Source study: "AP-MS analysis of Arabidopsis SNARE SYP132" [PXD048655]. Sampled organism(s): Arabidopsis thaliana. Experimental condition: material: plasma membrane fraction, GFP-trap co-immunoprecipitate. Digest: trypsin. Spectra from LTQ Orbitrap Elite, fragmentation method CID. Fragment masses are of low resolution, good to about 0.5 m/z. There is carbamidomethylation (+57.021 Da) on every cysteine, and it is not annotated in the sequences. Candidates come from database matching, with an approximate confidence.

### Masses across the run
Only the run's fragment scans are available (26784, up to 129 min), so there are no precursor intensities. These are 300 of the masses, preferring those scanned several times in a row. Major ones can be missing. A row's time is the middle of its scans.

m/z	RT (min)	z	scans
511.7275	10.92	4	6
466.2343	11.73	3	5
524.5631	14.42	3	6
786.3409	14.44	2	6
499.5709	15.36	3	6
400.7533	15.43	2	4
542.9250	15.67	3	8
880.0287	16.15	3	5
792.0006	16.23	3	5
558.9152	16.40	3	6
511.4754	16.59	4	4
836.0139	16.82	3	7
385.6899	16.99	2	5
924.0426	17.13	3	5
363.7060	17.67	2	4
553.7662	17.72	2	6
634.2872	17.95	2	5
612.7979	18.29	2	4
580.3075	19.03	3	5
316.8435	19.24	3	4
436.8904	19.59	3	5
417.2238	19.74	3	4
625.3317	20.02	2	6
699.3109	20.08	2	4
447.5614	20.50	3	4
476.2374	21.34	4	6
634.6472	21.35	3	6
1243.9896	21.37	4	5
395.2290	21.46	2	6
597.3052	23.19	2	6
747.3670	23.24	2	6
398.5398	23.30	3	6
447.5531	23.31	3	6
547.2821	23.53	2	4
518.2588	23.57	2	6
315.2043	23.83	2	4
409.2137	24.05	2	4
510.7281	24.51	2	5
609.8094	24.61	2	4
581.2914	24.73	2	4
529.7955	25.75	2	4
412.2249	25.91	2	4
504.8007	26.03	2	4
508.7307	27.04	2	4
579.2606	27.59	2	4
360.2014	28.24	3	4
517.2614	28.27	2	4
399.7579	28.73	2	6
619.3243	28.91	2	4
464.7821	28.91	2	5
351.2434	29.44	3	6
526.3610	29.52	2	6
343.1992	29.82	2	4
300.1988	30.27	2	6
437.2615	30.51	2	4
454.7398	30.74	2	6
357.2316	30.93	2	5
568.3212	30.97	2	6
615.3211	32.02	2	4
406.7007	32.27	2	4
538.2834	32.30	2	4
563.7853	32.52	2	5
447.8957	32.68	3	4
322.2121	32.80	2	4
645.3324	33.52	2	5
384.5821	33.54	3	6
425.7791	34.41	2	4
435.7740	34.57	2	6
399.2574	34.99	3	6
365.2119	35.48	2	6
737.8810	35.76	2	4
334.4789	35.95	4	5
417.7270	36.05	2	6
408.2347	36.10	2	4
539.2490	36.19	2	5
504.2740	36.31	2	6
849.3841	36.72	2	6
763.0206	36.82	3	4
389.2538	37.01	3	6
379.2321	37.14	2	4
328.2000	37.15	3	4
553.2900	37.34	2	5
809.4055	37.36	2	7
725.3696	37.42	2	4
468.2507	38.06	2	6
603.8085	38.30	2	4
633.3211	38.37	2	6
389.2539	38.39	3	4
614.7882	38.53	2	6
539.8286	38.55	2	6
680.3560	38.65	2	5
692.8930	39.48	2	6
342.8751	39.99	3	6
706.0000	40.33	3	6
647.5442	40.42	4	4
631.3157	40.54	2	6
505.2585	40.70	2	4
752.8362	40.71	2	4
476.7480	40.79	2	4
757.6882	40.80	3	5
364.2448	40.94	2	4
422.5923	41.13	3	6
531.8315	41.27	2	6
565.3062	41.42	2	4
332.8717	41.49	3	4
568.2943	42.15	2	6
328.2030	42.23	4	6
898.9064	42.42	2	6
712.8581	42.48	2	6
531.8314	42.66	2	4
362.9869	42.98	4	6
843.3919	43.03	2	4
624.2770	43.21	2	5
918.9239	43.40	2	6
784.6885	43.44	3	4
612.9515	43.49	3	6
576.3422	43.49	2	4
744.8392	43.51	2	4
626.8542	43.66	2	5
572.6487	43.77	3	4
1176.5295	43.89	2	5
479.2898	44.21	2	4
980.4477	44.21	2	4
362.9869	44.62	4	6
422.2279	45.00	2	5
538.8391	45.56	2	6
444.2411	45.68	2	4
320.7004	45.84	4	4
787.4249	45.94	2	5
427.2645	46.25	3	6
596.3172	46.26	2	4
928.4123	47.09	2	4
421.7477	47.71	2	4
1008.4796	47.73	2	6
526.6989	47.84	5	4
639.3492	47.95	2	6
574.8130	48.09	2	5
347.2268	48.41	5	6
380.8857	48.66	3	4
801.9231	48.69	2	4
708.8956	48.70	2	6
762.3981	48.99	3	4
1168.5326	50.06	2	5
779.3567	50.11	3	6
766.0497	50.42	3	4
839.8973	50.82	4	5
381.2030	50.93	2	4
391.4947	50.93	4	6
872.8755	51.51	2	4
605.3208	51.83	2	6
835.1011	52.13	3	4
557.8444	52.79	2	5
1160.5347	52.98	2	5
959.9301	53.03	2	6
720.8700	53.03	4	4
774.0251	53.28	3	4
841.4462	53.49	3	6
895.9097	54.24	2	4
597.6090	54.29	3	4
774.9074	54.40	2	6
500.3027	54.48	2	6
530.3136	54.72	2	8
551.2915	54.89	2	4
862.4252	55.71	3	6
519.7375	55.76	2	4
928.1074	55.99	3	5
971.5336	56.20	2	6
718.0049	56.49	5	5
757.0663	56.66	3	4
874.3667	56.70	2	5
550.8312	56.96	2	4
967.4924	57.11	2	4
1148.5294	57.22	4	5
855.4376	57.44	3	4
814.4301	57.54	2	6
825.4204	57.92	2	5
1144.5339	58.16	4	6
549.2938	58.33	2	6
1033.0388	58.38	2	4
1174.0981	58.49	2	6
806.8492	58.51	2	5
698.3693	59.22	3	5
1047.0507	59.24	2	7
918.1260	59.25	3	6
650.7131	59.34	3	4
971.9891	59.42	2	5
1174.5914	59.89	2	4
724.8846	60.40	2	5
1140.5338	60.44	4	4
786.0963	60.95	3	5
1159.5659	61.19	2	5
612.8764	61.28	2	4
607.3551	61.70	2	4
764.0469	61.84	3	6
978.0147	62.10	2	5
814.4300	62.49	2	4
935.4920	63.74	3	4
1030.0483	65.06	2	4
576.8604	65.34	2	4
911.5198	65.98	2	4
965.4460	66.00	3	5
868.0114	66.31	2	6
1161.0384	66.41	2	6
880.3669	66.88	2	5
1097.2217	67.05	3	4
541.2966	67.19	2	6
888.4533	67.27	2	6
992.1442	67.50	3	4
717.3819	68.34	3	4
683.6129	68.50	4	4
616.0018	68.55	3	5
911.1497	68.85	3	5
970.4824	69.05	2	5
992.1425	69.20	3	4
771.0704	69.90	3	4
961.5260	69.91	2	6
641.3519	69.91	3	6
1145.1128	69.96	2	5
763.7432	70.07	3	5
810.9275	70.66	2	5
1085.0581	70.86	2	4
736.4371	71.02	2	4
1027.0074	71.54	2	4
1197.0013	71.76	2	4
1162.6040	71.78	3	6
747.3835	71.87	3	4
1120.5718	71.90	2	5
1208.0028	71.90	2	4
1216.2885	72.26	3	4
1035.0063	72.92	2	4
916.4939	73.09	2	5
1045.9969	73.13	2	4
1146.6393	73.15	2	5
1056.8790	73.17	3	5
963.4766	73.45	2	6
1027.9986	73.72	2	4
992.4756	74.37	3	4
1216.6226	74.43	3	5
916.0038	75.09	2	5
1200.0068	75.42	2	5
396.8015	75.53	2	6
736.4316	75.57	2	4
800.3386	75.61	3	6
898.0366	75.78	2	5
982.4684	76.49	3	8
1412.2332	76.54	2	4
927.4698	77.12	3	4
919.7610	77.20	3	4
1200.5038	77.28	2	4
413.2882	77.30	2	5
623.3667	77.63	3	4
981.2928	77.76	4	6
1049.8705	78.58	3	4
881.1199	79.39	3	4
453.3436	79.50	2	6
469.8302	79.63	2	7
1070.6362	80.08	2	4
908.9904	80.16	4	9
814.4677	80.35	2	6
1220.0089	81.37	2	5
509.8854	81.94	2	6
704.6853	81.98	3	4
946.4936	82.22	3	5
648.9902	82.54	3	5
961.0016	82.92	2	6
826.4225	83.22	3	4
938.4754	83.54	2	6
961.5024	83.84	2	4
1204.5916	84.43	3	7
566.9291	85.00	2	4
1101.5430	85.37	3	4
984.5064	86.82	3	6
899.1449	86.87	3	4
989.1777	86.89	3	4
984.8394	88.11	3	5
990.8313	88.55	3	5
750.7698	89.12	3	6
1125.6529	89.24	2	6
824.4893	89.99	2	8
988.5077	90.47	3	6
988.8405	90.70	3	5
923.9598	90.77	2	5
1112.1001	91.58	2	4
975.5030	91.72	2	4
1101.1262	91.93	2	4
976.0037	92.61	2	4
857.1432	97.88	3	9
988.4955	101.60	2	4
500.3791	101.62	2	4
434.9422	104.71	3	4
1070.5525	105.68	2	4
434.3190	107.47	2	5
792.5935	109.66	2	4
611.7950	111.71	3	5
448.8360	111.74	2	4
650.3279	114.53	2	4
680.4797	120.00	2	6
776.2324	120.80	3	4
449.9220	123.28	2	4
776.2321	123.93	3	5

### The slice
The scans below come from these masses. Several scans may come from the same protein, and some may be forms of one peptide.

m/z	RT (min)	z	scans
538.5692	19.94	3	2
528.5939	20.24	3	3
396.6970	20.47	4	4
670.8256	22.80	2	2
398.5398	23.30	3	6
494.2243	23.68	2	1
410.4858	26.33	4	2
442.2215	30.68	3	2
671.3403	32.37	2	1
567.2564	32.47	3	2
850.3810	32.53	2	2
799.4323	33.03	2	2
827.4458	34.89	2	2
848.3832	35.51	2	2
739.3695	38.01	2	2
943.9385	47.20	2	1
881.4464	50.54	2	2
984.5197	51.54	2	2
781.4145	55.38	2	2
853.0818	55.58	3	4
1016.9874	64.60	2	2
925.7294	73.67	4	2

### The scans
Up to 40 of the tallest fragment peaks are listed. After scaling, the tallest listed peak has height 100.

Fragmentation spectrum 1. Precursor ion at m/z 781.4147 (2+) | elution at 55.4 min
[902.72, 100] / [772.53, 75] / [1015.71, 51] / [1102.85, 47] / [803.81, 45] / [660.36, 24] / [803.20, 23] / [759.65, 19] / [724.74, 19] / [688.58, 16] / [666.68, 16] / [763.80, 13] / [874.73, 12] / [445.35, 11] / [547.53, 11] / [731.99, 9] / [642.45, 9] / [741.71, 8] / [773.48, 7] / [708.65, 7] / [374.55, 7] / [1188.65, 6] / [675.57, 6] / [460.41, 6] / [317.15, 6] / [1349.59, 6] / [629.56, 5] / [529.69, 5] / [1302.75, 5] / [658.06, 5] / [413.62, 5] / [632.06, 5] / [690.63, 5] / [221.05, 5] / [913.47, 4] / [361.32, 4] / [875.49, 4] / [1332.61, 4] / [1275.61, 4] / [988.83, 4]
Peptide call: VLGW(kyn)SIVDNEAGGLK
Match confidence: 0.90
Annotated peaks:
- 374.55: y(4)
- 445.35: y(5)
- 688.58: y(7)
- 803.81: y(8)
- 902.72: y(9)
- 1015.71: y(10)
- 1102.85: y(11)
- 675.57: y(13)++
- 731.99: y(14)++
- 460.41: b(4)
- 547.53: b(5)
- 660.36: b(6)
- 759.65: b(7)
- 874.73: b(8)
- 988.83: b(9)
- 1188.65: b(11)
- 1302.75: b(13)
- 666.68: y(13)-H2O++
- 529.69: b(5)-H2O
- 642.45: b(6)-H2O
- 741.71: b(7)-H2O
- 772.53: p-H2O++

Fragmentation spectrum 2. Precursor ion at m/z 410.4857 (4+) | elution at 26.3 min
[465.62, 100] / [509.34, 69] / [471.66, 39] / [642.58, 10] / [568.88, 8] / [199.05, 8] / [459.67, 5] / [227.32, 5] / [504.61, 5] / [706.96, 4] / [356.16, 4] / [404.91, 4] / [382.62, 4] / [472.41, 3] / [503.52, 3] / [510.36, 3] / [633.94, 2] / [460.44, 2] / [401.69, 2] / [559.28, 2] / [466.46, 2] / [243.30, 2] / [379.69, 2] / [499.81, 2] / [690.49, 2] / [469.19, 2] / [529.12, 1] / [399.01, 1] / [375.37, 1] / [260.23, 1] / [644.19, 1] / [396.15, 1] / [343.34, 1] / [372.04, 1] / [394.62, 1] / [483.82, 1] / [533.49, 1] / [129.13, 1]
Peptide call: IIEFAEKPKGEHLK
Match confidence: 0.99
Annotated peaks:
- 404.91: y(7)++
- 568.88: y(10)++
- 642.58: y(11)++
- 706.96: y(12)++
- 471.66: y(12)+++
- 227.32: b(2)
- 503.52: b(4)
- 243.30: y(2)-NH3
- 509.34: y(4)-NH3 or y(13)+++

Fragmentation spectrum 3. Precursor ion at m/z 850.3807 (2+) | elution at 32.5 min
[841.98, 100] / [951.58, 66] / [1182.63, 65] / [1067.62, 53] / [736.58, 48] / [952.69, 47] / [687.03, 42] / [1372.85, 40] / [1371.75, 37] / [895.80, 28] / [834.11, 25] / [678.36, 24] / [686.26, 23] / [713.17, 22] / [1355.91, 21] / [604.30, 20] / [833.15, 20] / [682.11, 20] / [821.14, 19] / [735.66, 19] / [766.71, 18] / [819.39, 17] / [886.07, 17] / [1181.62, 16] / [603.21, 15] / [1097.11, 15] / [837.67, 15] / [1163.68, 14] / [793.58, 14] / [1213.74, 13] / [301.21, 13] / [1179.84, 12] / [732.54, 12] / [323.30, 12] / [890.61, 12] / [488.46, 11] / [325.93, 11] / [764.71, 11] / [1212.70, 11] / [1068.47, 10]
Peptide call: GGDVW(kyn)DDGGAYDNVKK
Match confidence: 0.90
Annotated peaks:
- 488.46: y(4)
- 603.21: y(5)
- 766.71: y(6)
- 837.67: y(7)
- 951.58: y(9)
- 1181.62: y(11)
- 1371.75: y(12)
- 686.26: y(12)++
- 793.58: y(14)++
- 1212.70: b(12)
- 1163.68: y(11)-H2O
- 301.21: a(4)
- 952.69: y(9) iso1

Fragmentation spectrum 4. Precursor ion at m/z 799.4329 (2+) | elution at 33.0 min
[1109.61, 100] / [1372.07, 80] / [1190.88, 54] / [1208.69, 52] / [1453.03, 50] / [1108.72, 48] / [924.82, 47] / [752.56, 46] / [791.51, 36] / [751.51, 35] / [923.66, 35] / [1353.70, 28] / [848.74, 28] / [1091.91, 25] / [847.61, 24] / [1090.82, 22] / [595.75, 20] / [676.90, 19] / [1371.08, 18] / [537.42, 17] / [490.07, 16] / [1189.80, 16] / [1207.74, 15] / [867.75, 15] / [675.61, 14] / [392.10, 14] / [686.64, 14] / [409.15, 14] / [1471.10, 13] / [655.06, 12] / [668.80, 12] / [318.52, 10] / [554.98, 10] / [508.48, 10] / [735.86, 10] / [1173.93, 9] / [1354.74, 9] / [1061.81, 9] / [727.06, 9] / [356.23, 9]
Peptide call: KVYVGQGDSGVVYVK
Match confidence: 0.99
Annotated peaks:
- 508.48: y(4)
- 751.51: y(7)
- 923.66: y(9)
- 1108.72: y(11)
- 554.98: y(11)++
- 1207.74: y(12)
- 1371.08: y(13)
- 735.86: y(14)++
- 675.61: b(6)
- 847.61: b(8)
- 1090.82: b(11)
- 1189.80: b(12)
- 848.74: y(8)-H2O
- 595.75: b(12)++ or y(12)-H2O++

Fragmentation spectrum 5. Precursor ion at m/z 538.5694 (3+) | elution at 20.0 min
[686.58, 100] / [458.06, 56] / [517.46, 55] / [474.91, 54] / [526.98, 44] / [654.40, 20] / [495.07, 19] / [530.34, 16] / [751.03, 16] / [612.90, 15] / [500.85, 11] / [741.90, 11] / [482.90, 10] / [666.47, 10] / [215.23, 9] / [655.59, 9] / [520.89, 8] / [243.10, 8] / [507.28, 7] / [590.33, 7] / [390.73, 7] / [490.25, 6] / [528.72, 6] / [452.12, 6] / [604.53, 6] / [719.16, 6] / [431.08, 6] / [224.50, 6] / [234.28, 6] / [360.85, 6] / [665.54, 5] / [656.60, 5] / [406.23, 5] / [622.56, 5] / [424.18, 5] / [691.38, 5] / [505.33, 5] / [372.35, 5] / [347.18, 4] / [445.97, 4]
Peptide call: LEM(ox)M(ox)EPCSSVKDR
Match confidence: 0.98
Annotated peaks:
- 517.46: y(4)
- 604.53: y(5)
- 691.38: y(6)
- 474.91: y(8)++
- 612.90: y(10)++
- 686.58: y(11)++
- 458.06: y(11)+++
- 751.03: y(12)++
- 666.47: b(5)
- 530.34: y(9)-H2O++
- 741.90: y(12)-H2O++
- 372.35: b(3)-H2O
- 215.23: a(2)

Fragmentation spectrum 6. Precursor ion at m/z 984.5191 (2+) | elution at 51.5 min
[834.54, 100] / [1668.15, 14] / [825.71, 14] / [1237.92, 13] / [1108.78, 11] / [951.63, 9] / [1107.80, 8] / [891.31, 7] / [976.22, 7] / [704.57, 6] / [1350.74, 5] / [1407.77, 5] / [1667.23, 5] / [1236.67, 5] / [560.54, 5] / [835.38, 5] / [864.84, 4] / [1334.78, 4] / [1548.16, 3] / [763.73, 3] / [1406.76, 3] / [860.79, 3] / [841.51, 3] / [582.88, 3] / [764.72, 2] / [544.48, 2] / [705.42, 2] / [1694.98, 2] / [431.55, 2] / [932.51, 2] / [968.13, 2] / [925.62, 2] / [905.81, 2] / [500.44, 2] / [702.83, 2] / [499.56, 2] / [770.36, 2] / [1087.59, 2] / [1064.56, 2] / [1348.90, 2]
Peptide call: TSIPYGLEGGTEFVLEKK
Match confidence: 0.90
Annotated peaks:
- 763.73: y(6)
- 1107.80: y(10)
- 1236.67: y(11)
- 1406.76: y(13)
- 1667.23: y(15)
- 499.56: y(4)-H2O
- 500.44: y(4)-NH3
- 544.48: b(5)-H2O
- 1334.78: b(13)-H2O
- 704.57: a(7)

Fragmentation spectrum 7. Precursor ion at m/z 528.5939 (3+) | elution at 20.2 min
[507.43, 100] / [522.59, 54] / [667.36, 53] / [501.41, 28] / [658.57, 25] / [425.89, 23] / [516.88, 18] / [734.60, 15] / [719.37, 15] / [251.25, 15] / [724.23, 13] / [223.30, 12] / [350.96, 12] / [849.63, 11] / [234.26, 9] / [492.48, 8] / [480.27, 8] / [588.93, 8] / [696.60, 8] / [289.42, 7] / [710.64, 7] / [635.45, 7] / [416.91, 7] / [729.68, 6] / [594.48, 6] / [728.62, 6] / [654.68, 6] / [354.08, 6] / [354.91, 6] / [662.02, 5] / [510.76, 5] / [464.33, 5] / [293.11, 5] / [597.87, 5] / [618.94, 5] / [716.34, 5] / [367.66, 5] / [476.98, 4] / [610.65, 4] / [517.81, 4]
Peptide call: HLLSM(ox)HDAICKDK
Match confidence: 0.98
Annotated peaks:
- 734.60: y(6)
- 849.63: y(7)
- 667.36: y(11)++
- 724.23: y(12)++
- 251.25: b(2)
- 597.87: b(10)++
- 662.02: b(11)++
- 719.37: b(12)++
- 658.57: y(11)-H2O++
- 223.30: a(2)
- 522.59: p-H2O+++

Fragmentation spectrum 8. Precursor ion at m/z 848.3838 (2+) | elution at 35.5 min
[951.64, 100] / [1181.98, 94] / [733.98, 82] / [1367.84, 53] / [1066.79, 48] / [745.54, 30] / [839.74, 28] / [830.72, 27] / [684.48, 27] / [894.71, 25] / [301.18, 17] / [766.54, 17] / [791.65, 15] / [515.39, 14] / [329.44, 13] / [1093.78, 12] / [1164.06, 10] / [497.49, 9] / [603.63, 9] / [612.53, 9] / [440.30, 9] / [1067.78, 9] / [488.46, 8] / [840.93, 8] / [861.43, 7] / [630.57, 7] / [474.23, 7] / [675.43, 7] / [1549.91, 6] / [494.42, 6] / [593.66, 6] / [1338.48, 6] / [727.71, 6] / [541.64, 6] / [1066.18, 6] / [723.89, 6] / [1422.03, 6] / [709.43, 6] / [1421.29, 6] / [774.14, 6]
Compared with scan 3, the neutral mass is about 3.99 Da lighter. The peaks in common include scan 3's y(4), y(5), y(6), y(9) and y(11). Moved by the same mass, divided by the ion's charge: that scan's y(12) to 1367.84, y(12)++ to 684.48, y(14)++ to 791.65.
Peptide call: GGDVWDDGGAYDNVKK
Match confidence: 0.99
Annotated peaks:
- 488.46: y(4)
- 603.63: y(5)
- 766.54: y(6)
- 894.71: y(8)
- 951.64: y(9)
- 1066.79: y(10)
- 1181.98: y(11)
- 1367.84: y(12)
- 684.48: y(12)++
- 733.98: y(13)++
- 791.65: y(14)++
- 329.44: b(4)
- 515.39: b(5)
- 630.57: b(6)
- 745.54: b(7)
- 1093.78: b(11)
- 1422.03: b(14)
- 1549.91: b(15)
- 497.49: b(5)-H2O
- 612.53: b(6)-H2O
- 727.71: b(7)-H2O
- 301.18: a(4)
- 839.74: p-H2O++
- 1067.78: y(10) iso1

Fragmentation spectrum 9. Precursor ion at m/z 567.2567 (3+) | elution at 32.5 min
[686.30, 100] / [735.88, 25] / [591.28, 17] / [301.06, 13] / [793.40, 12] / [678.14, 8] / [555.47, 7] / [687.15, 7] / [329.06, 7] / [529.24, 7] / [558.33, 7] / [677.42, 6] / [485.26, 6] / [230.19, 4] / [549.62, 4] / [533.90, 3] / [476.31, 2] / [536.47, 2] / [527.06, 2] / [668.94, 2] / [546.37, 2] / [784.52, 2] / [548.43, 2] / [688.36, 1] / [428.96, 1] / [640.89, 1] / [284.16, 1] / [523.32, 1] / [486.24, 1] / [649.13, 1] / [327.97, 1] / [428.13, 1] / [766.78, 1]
Peptide call: GGDVW(kyn)DDGGAYDNVKK
Match confidence: 0.40
Annotated peaks:
- 476.31: y(9)++
- 533.90: y(10)++
- 591.28: y(11)++
- 686.30: y(12)++
- 735.88: y(13)++
- 793.40: y(14)++
- 230.19: b(3)
- 329.06: b(4)
- 677.42: y(12)-H2O++
- 301.06: a(4)

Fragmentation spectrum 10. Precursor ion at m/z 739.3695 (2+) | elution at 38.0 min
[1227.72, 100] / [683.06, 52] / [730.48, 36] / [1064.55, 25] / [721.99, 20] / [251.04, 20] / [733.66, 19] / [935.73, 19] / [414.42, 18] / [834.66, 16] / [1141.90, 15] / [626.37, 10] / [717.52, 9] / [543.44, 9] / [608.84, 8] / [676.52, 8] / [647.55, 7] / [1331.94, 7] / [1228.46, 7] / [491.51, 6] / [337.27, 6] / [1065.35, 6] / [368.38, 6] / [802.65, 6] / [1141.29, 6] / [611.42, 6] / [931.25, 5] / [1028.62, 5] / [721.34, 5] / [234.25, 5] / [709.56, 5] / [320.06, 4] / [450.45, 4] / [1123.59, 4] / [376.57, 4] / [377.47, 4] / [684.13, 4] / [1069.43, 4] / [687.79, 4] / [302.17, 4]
Peptide call: IHYETTGPEIW(kyn)K
Match confidence: 0.90
Annotated peaks:
- 337.27: y(2)
- 450.45: y(3)
- 676.52: y(5)
- 733.66: y(6)
- 834.66: y(7)
- 935.73: y(8)
- 1064.55: y(9)
- 1227.72: y(10)
- 683.06: y(11)++
- 414.42: b(3)
- 543.44: b(4)
- 802.65: b(7)
- 1028.62: b(9)
- 1141.90: b(10)
- 1331.94: b(11)
- 626.37: b(5)-H2O
- 1123.59: b(10)-H2O
- 717.52: a(6)
- 730.48: p-H2O++

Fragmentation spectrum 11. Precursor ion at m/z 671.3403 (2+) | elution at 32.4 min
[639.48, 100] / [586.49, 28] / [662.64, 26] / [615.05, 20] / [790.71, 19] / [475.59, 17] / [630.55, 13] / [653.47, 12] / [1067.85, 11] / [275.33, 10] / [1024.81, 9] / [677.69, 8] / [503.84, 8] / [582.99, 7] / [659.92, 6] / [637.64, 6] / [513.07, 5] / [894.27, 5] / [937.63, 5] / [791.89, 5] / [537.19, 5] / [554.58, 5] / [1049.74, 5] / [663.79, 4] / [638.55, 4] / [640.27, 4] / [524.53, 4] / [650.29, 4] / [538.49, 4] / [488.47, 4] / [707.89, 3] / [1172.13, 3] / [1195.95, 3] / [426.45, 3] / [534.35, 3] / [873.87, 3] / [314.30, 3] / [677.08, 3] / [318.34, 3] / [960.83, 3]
Peptide call: IGFSM(ox)ISDAEKK
Match confidence: 0.99
Annotated peaks:
- 275.33: y(2)
- 475.59: y(4)
- 677.69: y(6)
- 790.71: y(7)
- 937.63: y(8)
- 1024.81: y(9)
- 513.07: y(9)++
- 586.49: y(10)++
- 615.05: y(11)++
- 318.34: b(3)
- 1067.85: b(10)
- 1195.95: b(11)
- 1049.74: b(10)-H2O
- 524.53: a(5)
- 637.64: a(6)
- 662.64: p-H2O++
- 791.89: y(7) iso1

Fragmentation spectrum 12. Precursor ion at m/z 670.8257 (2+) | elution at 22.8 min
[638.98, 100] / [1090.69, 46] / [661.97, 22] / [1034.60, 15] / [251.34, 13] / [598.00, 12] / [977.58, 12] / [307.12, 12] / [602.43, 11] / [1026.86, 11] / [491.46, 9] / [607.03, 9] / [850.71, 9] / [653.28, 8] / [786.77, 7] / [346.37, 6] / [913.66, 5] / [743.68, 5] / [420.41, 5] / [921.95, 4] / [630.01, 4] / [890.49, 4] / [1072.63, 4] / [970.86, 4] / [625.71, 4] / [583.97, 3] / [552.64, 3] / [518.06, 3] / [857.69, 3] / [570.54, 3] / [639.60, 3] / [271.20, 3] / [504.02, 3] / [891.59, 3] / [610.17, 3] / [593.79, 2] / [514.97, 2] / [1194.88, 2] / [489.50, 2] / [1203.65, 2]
Against scan 7, this peptide measures about 243.12 Da lighter. Recurring here: scan 7's b(2) and b(10)++. Shifted by that mass, divided by the ion's charge: scan 7's y(6) to 491.46 (y(4) here), y(12)++ to 602.43 (y(10)++ here).
Peptide call: HLLSM(ox)HDAICK
Match confidence: 0.99
Annotated peaks:
- 307.12: y(2)
- 420.41: y(3)
- 491.46: y(4)
- 743.68: y(6)
- 890.49: y(7)
- 977.58: y(8)
- 489.50: y(8)++
- 1090.69: y(9)
- 1203.65: y(10)
- 602.43: y(10)++
- 251.34: b(2)
- 850.71: b(7)
- 1034.60: b(9)
- 1194.88: b(10)
- 598.00: b(10)++
- 1072.63: y(9)-H2O
- 346.37: b(3)-H2O
- 570.54: a(5)
- 661.97: p-H2O++
- 891.59: y(7) iso1

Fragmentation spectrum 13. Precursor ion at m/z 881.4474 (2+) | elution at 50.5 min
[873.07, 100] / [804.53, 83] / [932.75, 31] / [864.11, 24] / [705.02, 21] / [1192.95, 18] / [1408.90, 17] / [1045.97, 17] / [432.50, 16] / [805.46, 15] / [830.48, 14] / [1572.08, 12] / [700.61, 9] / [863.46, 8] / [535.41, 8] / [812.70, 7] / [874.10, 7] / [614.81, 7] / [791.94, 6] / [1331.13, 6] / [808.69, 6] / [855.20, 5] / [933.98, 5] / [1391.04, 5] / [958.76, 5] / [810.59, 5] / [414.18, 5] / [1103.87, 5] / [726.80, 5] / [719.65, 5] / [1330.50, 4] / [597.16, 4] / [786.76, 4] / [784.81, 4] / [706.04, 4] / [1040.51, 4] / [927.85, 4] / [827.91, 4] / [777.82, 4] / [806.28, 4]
Peptide call: W(kyn)YSEFLKPQFPTSK
Match confidence: 0.90
Annotated peaks:
- 432.50: y(4)
- 804.53: y(7)
- 932.75: y(8)
- 1045.97: y(9)
- 1192.95: y(10)
- 597.16: y(10)++
- 1408.90: y(12)
- 705.02: y(12)++
- 1572.08: y(13)
- 830.48: b(6)
- 958.76: b(7)
- 1331.13: b(10)
- 808.69: b(13)++
- 1391.04: y(12)-H2O
- 777.82: y(13)-H2O++
- 812.70: b(6)-H2O
- 805.46: y(7) iso1

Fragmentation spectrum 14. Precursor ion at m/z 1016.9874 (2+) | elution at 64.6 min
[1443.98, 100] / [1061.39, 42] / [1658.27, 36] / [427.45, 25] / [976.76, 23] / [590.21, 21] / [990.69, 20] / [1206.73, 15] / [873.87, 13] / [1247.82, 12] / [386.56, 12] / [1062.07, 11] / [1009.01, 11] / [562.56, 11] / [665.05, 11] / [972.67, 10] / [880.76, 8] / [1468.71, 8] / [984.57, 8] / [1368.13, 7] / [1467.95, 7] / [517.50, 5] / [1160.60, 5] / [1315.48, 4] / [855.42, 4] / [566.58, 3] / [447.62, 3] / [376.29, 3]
Peptide call: M(ox)EVDVPVSVAYNFYLDR
Match confidence: 0.99
Annotated peaks:
- 566.58: y(4)
- 990.69: y(7)
- 1061.39: y(8)
- 1160.60: y(9)
- 1247.82: y(10)
- 1443.98: y(12)
- 1658.27: y(14)
- 376.29: b(3)
- 590.21: b(5)
- 873.87: b(8)
- 972.67: b(9)
- 1206.73: b(11)
- 1467.95: b(13)
- 386.56: y(3)-NH3
- 665.05: y(11)-H2O++
- 855.42: b(8)-H2O
- 562.56: a(5)

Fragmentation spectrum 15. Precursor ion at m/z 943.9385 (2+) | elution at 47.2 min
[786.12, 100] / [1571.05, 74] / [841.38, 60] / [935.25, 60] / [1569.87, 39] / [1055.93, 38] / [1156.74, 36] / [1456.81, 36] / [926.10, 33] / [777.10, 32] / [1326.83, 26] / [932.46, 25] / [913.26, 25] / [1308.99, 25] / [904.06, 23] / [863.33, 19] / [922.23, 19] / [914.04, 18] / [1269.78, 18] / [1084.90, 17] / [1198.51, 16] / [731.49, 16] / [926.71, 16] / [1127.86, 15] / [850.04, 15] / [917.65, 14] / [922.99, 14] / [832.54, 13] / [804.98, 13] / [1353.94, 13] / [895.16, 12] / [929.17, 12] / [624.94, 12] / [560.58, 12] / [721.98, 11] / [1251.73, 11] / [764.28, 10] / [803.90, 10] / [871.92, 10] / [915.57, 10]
Peptide call: TSQPFGLTSGEEAELGGGK plus a sodium ion in place of a proton (+21.982 Da), site not determined
Match confidence: 0.90
Annotated peaks:
- 560.58: y(6)
- 1156.74: y(12)
- 1269.78: y(13)
- 1326.83: y(14)
- 1571.05: y(16)
- 786.12: y(16)++
- 850.04: y(17)++
- 731.49: b(7)
- 832.54: b(8)
- 1456.81: b(14)
- 1569.87: b(15)
- 1251.73: y(13)-H2O
- 777.10: y(16)-H2O++
- 935.25: p-H2O++

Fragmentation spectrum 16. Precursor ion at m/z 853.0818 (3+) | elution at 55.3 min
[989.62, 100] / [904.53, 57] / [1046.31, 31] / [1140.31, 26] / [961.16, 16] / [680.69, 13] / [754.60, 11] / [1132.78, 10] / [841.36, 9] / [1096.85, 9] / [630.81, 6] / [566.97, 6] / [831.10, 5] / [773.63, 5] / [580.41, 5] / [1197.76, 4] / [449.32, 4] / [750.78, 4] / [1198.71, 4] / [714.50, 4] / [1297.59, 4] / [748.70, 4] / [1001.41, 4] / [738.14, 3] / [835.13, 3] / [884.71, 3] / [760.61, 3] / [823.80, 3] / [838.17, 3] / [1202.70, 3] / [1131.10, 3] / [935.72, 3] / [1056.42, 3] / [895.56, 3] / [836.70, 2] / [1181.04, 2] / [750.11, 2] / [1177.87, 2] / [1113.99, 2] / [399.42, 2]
Peptide call: YDSTLGIFDADVKPSGDSALSVDGK
Match confidence: 0.99
Annotated peaks:
- 1132.78: y(12)
- 566.97: y(12)++
- 680.69: y(14)++
- 738.14: y(15)++
- 773.63: y(16)++
- 831.10: y(17)++
- 904.53: y(18)++
- 961.16: y(19)++
- 989.62: y(20)++
- 1046.31: y(21)++
- 1096.85: y(22)++
- 1140.31: y(23)++
- 580.41: b(5)
- 1297.59: b(12)
- 1177.87: b(23)++
- 754.60: y(23)-H2O+++

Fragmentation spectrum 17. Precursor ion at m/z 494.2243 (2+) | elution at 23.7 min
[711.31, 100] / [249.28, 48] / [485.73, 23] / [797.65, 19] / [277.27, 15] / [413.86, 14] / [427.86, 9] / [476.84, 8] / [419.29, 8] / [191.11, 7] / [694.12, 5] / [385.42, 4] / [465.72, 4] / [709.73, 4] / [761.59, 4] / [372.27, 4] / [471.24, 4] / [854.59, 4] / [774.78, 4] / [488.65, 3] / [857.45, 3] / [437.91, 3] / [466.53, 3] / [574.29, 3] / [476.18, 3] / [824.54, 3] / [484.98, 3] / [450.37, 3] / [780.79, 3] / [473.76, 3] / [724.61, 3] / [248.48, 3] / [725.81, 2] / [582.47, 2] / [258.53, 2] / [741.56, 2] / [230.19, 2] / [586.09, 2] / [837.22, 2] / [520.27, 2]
Peptide call: YIKDNYGD
Match confidence: 0.98
Annotated peaks:
- 191.11: y(2)
- 711.31: y(6)
- 824.54: y(7)
- 277.27: b(2)
- 520.27: b(4)
- 797.65: b(6)
- 854.59: b(7)
- 427.86: b(7)++
- 450.37: y(4)-H2O
- 249.28: a(2)

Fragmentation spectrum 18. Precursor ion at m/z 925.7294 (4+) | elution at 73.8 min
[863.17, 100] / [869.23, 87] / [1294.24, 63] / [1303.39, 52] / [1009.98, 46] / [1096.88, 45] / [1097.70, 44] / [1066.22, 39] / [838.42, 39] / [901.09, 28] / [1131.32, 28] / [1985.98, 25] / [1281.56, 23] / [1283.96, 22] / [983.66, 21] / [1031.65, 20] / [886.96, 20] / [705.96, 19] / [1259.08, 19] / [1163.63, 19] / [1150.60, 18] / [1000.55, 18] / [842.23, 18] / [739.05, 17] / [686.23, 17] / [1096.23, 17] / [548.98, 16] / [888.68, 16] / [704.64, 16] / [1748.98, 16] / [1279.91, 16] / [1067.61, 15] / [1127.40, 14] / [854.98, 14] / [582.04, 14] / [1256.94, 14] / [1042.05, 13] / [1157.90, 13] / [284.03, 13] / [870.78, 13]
Peptide call: IVSDRNPSNLPW(kyn)GELGIDLVIEGTGVFVDRDGAGK
Match confidence: 0.35
Annotated peaks:
- 704.64: y(14)++
- 1009.98: y(20)++
- 1066.22: y(21)++
- 1096.23: y(31)+++
- 1163.63: y(33)+++
- 983.66: b(9)
- 548.98: b(10)++
- 842.23: b(15)++
- 870.78: b(16)++
- 1748.98: b(33)++
- 1281.56: b(24)-H2O++
- 869.23: b(8) or y(25)+++
- 1150.60: y(23)-NH3++ or y(23)-H2O++

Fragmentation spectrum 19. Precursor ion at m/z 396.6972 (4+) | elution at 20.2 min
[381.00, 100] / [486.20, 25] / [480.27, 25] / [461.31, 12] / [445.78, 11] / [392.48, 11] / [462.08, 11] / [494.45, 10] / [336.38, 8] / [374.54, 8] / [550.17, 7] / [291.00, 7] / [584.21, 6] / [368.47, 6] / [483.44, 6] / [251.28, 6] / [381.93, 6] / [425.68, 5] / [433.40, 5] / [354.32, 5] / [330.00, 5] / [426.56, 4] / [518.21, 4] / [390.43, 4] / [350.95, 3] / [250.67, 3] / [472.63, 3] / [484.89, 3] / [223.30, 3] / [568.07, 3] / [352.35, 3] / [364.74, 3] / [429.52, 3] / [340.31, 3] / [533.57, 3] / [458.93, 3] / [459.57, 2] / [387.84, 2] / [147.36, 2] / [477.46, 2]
Peptide call: HLLSM(ox)HDAICKDK
Match confidence: 0.95
Annotated peaks:
- 147.36: y(1)
- 390.43: y(3)
- 251.28: b(2)
- 461.31: b(8)++
- 480.27: b(12)+++
- 433.40: b(4)-H2O
- 223.30: a(2)
- 336.38: a(3)
- 392.48: p-H2O++++

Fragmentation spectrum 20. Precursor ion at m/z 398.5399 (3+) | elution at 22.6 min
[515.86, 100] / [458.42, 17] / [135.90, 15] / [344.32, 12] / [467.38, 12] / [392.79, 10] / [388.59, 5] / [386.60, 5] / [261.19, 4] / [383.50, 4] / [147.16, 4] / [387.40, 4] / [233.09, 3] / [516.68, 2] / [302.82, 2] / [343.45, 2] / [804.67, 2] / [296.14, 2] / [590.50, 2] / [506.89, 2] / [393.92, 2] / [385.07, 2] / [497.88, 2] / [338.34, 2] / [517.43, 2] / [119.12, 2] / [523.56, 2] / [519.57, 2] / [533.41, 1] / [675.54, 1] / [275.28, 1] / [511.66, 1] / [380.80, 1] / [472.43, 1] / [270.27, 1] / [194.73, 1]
Peptide call: YEVDPTDVKK
Match confidence: 0.75
Annotated peaks:
- 147.16: y(1)
- 590.50: y(5)
- 515.86: y(9)++
- 302.82: b(5)++
- 506.89: y(9)-H2O++
- 135.90: Y immonium

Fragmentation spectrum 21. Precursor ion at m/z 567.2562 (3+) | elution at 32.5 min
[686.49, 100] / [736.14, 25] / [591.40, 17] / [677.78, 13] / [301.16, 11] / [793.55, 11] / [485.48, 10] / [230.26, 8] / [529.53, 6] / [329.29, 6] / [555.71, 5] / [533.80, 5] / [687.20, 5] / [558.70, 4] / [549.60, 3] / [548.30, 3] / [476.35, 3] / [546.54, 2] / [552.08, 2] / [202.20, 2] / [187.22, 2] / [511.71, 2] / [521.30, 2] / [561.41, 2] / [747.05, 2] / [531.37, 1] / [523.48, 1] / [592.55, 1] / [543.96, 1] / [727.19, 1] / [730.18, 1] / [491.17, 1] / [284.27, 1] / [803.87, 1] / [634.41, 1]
Peptide call: GGDVW(kyn)DDGGAYDNVKK
Match confidence: 0.40
Annotated peaks:
- 476.35: y(9)++
- 533.80: y(10)++
- 591.40: y(11)++
- 686.49: y(12)++
- 736.14: y(13)++
- 793.55: y(14)++
- 529.53: y(14)+++
- 548.30: y(15)+++
- 230.26: b(3)
- 329.29: b(4)
- 549.60: b(11)++
- 301.16: a(4)
- 677.78: y(12)-NH3++ or y(12)-H2O++

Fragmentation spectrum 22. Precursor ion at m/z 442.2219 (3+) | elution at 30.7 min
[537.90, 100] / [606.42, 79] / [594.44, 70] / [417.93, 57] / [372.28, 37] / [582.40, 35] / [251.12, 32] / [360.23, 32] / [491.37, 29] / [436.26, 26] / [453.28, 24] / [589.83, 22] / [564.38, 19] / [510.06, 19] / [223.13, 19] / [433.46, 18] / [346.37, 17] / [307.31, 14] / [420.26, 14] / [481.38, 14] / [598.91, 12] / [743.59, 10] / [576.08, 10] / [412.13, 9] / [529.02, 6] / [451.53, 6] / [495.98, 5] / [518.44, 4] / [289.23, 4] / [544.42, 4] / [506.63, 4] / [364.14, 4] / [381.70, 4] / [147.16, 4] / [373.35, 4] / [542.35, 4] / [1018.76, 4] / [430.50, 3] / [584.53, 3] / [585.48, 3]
Relative to scan 12, the neutral mass is about 15.99 Da lighter. Recurring here: that scan's b(2), y(2), y(3), y(4) and y(6). Moved by the same mass, divided by the ion's charge: scan 12's b(9) to 1018.76, b(10)++ to 589.83, y(8)++ to 481.38, y(10)++ to 594.44.
Peptide call: HLLSMHDAICK
Match confidence: 0.99
Annotated peaks:
- 147.16: y(1)
- 307.31: y(2)
- 420.26: y(3)
- 491.37: y(4)
- 606.42: y(5)
- 743.59: y(6)
- 372.28: y(6)++
- 481.38: y(8)++
- 537.90: y(9)++
- 594.44: y(10)++
- 251.12: b(2)
- 451.53: b(4)
- 582.40: b(5)
- 360.23: b(6)++
- 417.93: b(7)++
- 453.28: b(8)++
- 1018.76: b(9)
- 510.06: b(9)++
- 589.83: b(10)++
- 289.23: y(2)-H2O
- 529.02: y(9)-H2O++
- 346.37: b(3)-H2O
- 433.46: b(4)-H2O
- 564.38: b(5)-H2O
- 223.13: a(2)

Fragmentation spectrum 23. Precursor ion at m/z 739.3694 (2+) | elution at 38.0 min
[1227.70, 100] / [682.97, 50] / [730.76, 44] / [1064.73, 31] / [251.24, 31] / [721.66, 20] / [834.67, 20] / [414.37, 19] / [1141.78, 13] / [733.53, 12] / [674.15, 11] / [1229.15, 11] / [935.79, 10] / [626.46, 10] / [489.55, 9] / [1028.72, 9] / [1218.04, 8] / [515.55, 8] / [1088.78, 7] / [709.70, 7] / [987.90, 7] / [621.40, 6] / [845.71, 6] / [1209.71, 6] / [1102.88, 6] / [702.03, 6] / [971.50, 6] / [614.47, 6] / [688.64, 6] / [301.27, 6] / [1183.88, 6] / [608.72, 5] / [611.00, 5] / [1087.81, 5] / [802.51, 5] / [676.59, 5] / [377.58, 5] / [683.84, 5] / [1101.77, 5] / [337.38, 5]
The same precursor as scan 10 and at about the same time. Shared peaks include that scan's y(2), y(5), y(6), y(7), y(8), y(9), y(10) and y(11)++.
Peptide call: IHYETTGPEIW(kyn)K
Match confidence: 0.90
Annotated peaks:
- 337.38: y(2)
- 676.59: y(5)
- 733.53: y(6)
- 834.67: y(7)
- 935.79: y(8)
- 1064.73: y(9)
- 1227.70: y(10)
- 614.47: y(10)++
- 682.97: y(11)++
- 251.24: b(2)
- 414.37: b(3)
- 802.51: b(7)
- 1028.72: b(9)
- 1141.78: b(10)
- 1209.71: y(10)-H2O
- 674.15: y(11)-H2O++
- 626.46: b(5)-H2O
- 515.55: a(4)
- 730.76: p-H2O++

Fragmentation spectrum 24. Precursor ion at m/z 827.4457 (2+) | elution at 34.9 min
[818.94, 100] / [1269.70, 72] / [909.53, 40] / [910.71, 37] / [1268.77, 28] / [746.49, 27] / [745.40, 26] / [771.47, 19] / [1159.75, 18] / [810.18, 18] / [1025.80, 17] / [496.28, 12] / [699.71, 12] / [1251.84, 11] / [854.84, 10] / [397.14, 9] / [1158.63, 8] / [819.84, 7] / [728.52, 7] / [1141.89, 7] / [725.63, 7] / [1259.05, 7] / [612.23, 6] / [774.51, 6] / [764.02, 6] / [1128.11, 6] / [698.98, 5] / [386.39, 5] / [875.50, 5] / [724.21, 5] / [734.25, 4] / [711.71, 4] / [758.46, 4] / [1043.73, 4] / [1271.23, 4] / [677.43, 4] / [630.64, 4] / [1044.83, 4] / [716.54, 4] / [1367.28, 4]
Peptide call: IGSKPFN(deam)GKLDVYSK
Match confidence: 0.98
Annotated peaks:
- 397.14: y(3)
- 496.28: y(4)
- 909.53: y(8)
- 1268.77: y(11)
- 698.98: y(12)++
- 386.39: b(4)
- 745.40: b(7)
- 1043.73: b(10)
- 1158.63: b(11)
- 612.23: b(6)-H2O
- 728.52: b(7)-NH3
- 774.51: a(8)
- 818.94: p-H2O++

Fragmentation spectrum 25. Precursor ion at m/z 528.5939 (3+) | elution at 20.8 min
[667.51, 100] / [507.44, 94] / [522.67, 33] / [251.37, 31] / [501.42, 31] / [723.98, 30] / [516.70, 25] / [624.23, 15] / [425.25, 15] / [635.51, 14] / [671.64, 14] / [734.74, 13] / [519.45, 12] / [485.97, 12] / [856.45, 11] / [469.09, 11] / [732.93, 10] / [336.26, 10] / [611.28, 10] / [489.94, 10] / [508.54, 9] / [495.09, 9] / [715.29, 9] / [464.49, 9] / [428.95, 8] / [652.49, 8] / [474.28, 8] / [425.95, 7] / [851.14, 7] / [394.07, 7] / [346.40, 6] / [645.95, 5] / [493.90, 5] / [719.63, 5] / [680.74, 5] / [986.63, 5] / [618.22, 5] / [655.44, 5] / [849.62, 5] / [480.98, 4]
Same precursor as scan 7. Shared peaks include scan 7's b(2), b(12)++, y(7), y(11)++ and y(12)++.
Peptide call: HLLSM(ox)HDAICKDK
Match confidence: 0.99
Annotated peaks:
- 849.62: y(7)
- 425.25: y(7)++
- 986.63: y(8)
- 493.90: y(8)++
- 667.51: y(11)++
- 723.98: y(12)++
- 251.37: b(2)
- 719.63: b(12)++
- 336.26: a(3)
- 522.67: p-H2O+++

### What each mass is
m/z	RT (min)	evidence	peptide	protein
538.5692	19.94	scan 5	LEM(ox)M(ox)EPCSSVKDR	OASA1 (or a close relative)
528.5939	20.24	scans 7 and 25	HLLSM(ox)HDAICKDK	BGLU18
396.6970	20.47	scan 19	HLLSM(ox)HDAICKDK	BGLU18
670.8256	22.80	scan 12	HLLSM(ox)HDAICK	BGLU18
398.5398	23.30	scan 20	YEVDPTDVKK (uncertain)	ADP-ribosyl cyclase/cyclic ADP-ribose hydrolase (B7U884), if the peptide is right
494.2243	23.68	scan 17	YIKDNYGD	BGLU18
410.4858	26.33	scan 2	IIEFAEKPKGEHLK	APS1
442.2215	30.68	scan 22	HLLSMHDAICK	BGLU18
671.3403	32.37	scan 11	IGFSM(ox)ISDAEKK	OASA1
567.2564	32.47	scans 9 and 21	GGDVW(kyn)DDGGAYDNVKK (only a guess)	JAL35, if the peptide is right
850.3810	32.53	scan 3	GGDVW(kyn)DDGGAYDNVKK	JAL35
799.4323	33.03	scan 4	KVYVGQGDSGVVYVK	JAL35
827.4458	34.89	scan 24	IGSKPFN(deam)GKLDVYSK	BGLU18
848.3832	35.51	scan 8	GGDVWDDGGAYDNVKK	JAL35
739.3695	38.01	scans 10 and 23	IHYETTGPEIW(kyn)K	OASA1 (or a close relative)
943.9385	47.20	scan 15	TSQPFGLTSGEEAELGGGK with a sodium ion in place of a proton (+21.982 Da) (unlocalised)	JAL35
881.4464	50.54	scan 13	W(kyn)YSEFLKPQFPTSK	BGLU18
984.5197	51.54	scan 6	TSIPYGLEGGTEFVLEKK	JAL35
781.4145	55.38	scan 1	VLGW(kyn)SIVDNEAGGLK	ATP1
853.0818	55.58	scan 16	YDSTLGIFDADVKPSGDSALSVDGK	GAPA2
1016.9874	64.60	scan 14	M(ox)EVDVPVSVAYNFYLDR	Polyketide cyclase/dehydrase and lipid transport superfamily protein (Q94K52)
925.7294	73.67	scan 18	IVSDRNPSNLPW(kyn)GELGIDLVIEGTGVFVDRDGAGK (only a guess)	GAPA2, if the peptide is right

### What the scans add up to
- Scans 3, 4, 6, 8 and 15: 4 peptides of Jacalin-related lectin 35 (JAL35, O04309). These scans cover residues 27-41, 104-122, 166-181 and 407-424 of its 451 residues. Scans 9 and 21 may belong here too.
- Scans 5, 10, 11 and 23: 3 peptides of Cysteine synthase 1 (OASA1, P47998). These scans cover residues 36-60 and 156-167 of its 322 residues. 2 of the peptides could also come from a close relative.
- Scans 7, 12, 13, 17, 19, 22, 24 and 25: 5 peptides of Beta-D-glucopyranosyl abscisate beta-glucosidase (BGLU18, Q9SE50). These scans cover residues 386-400, 408-415, 452-464 and 510-523 of its 528 residues.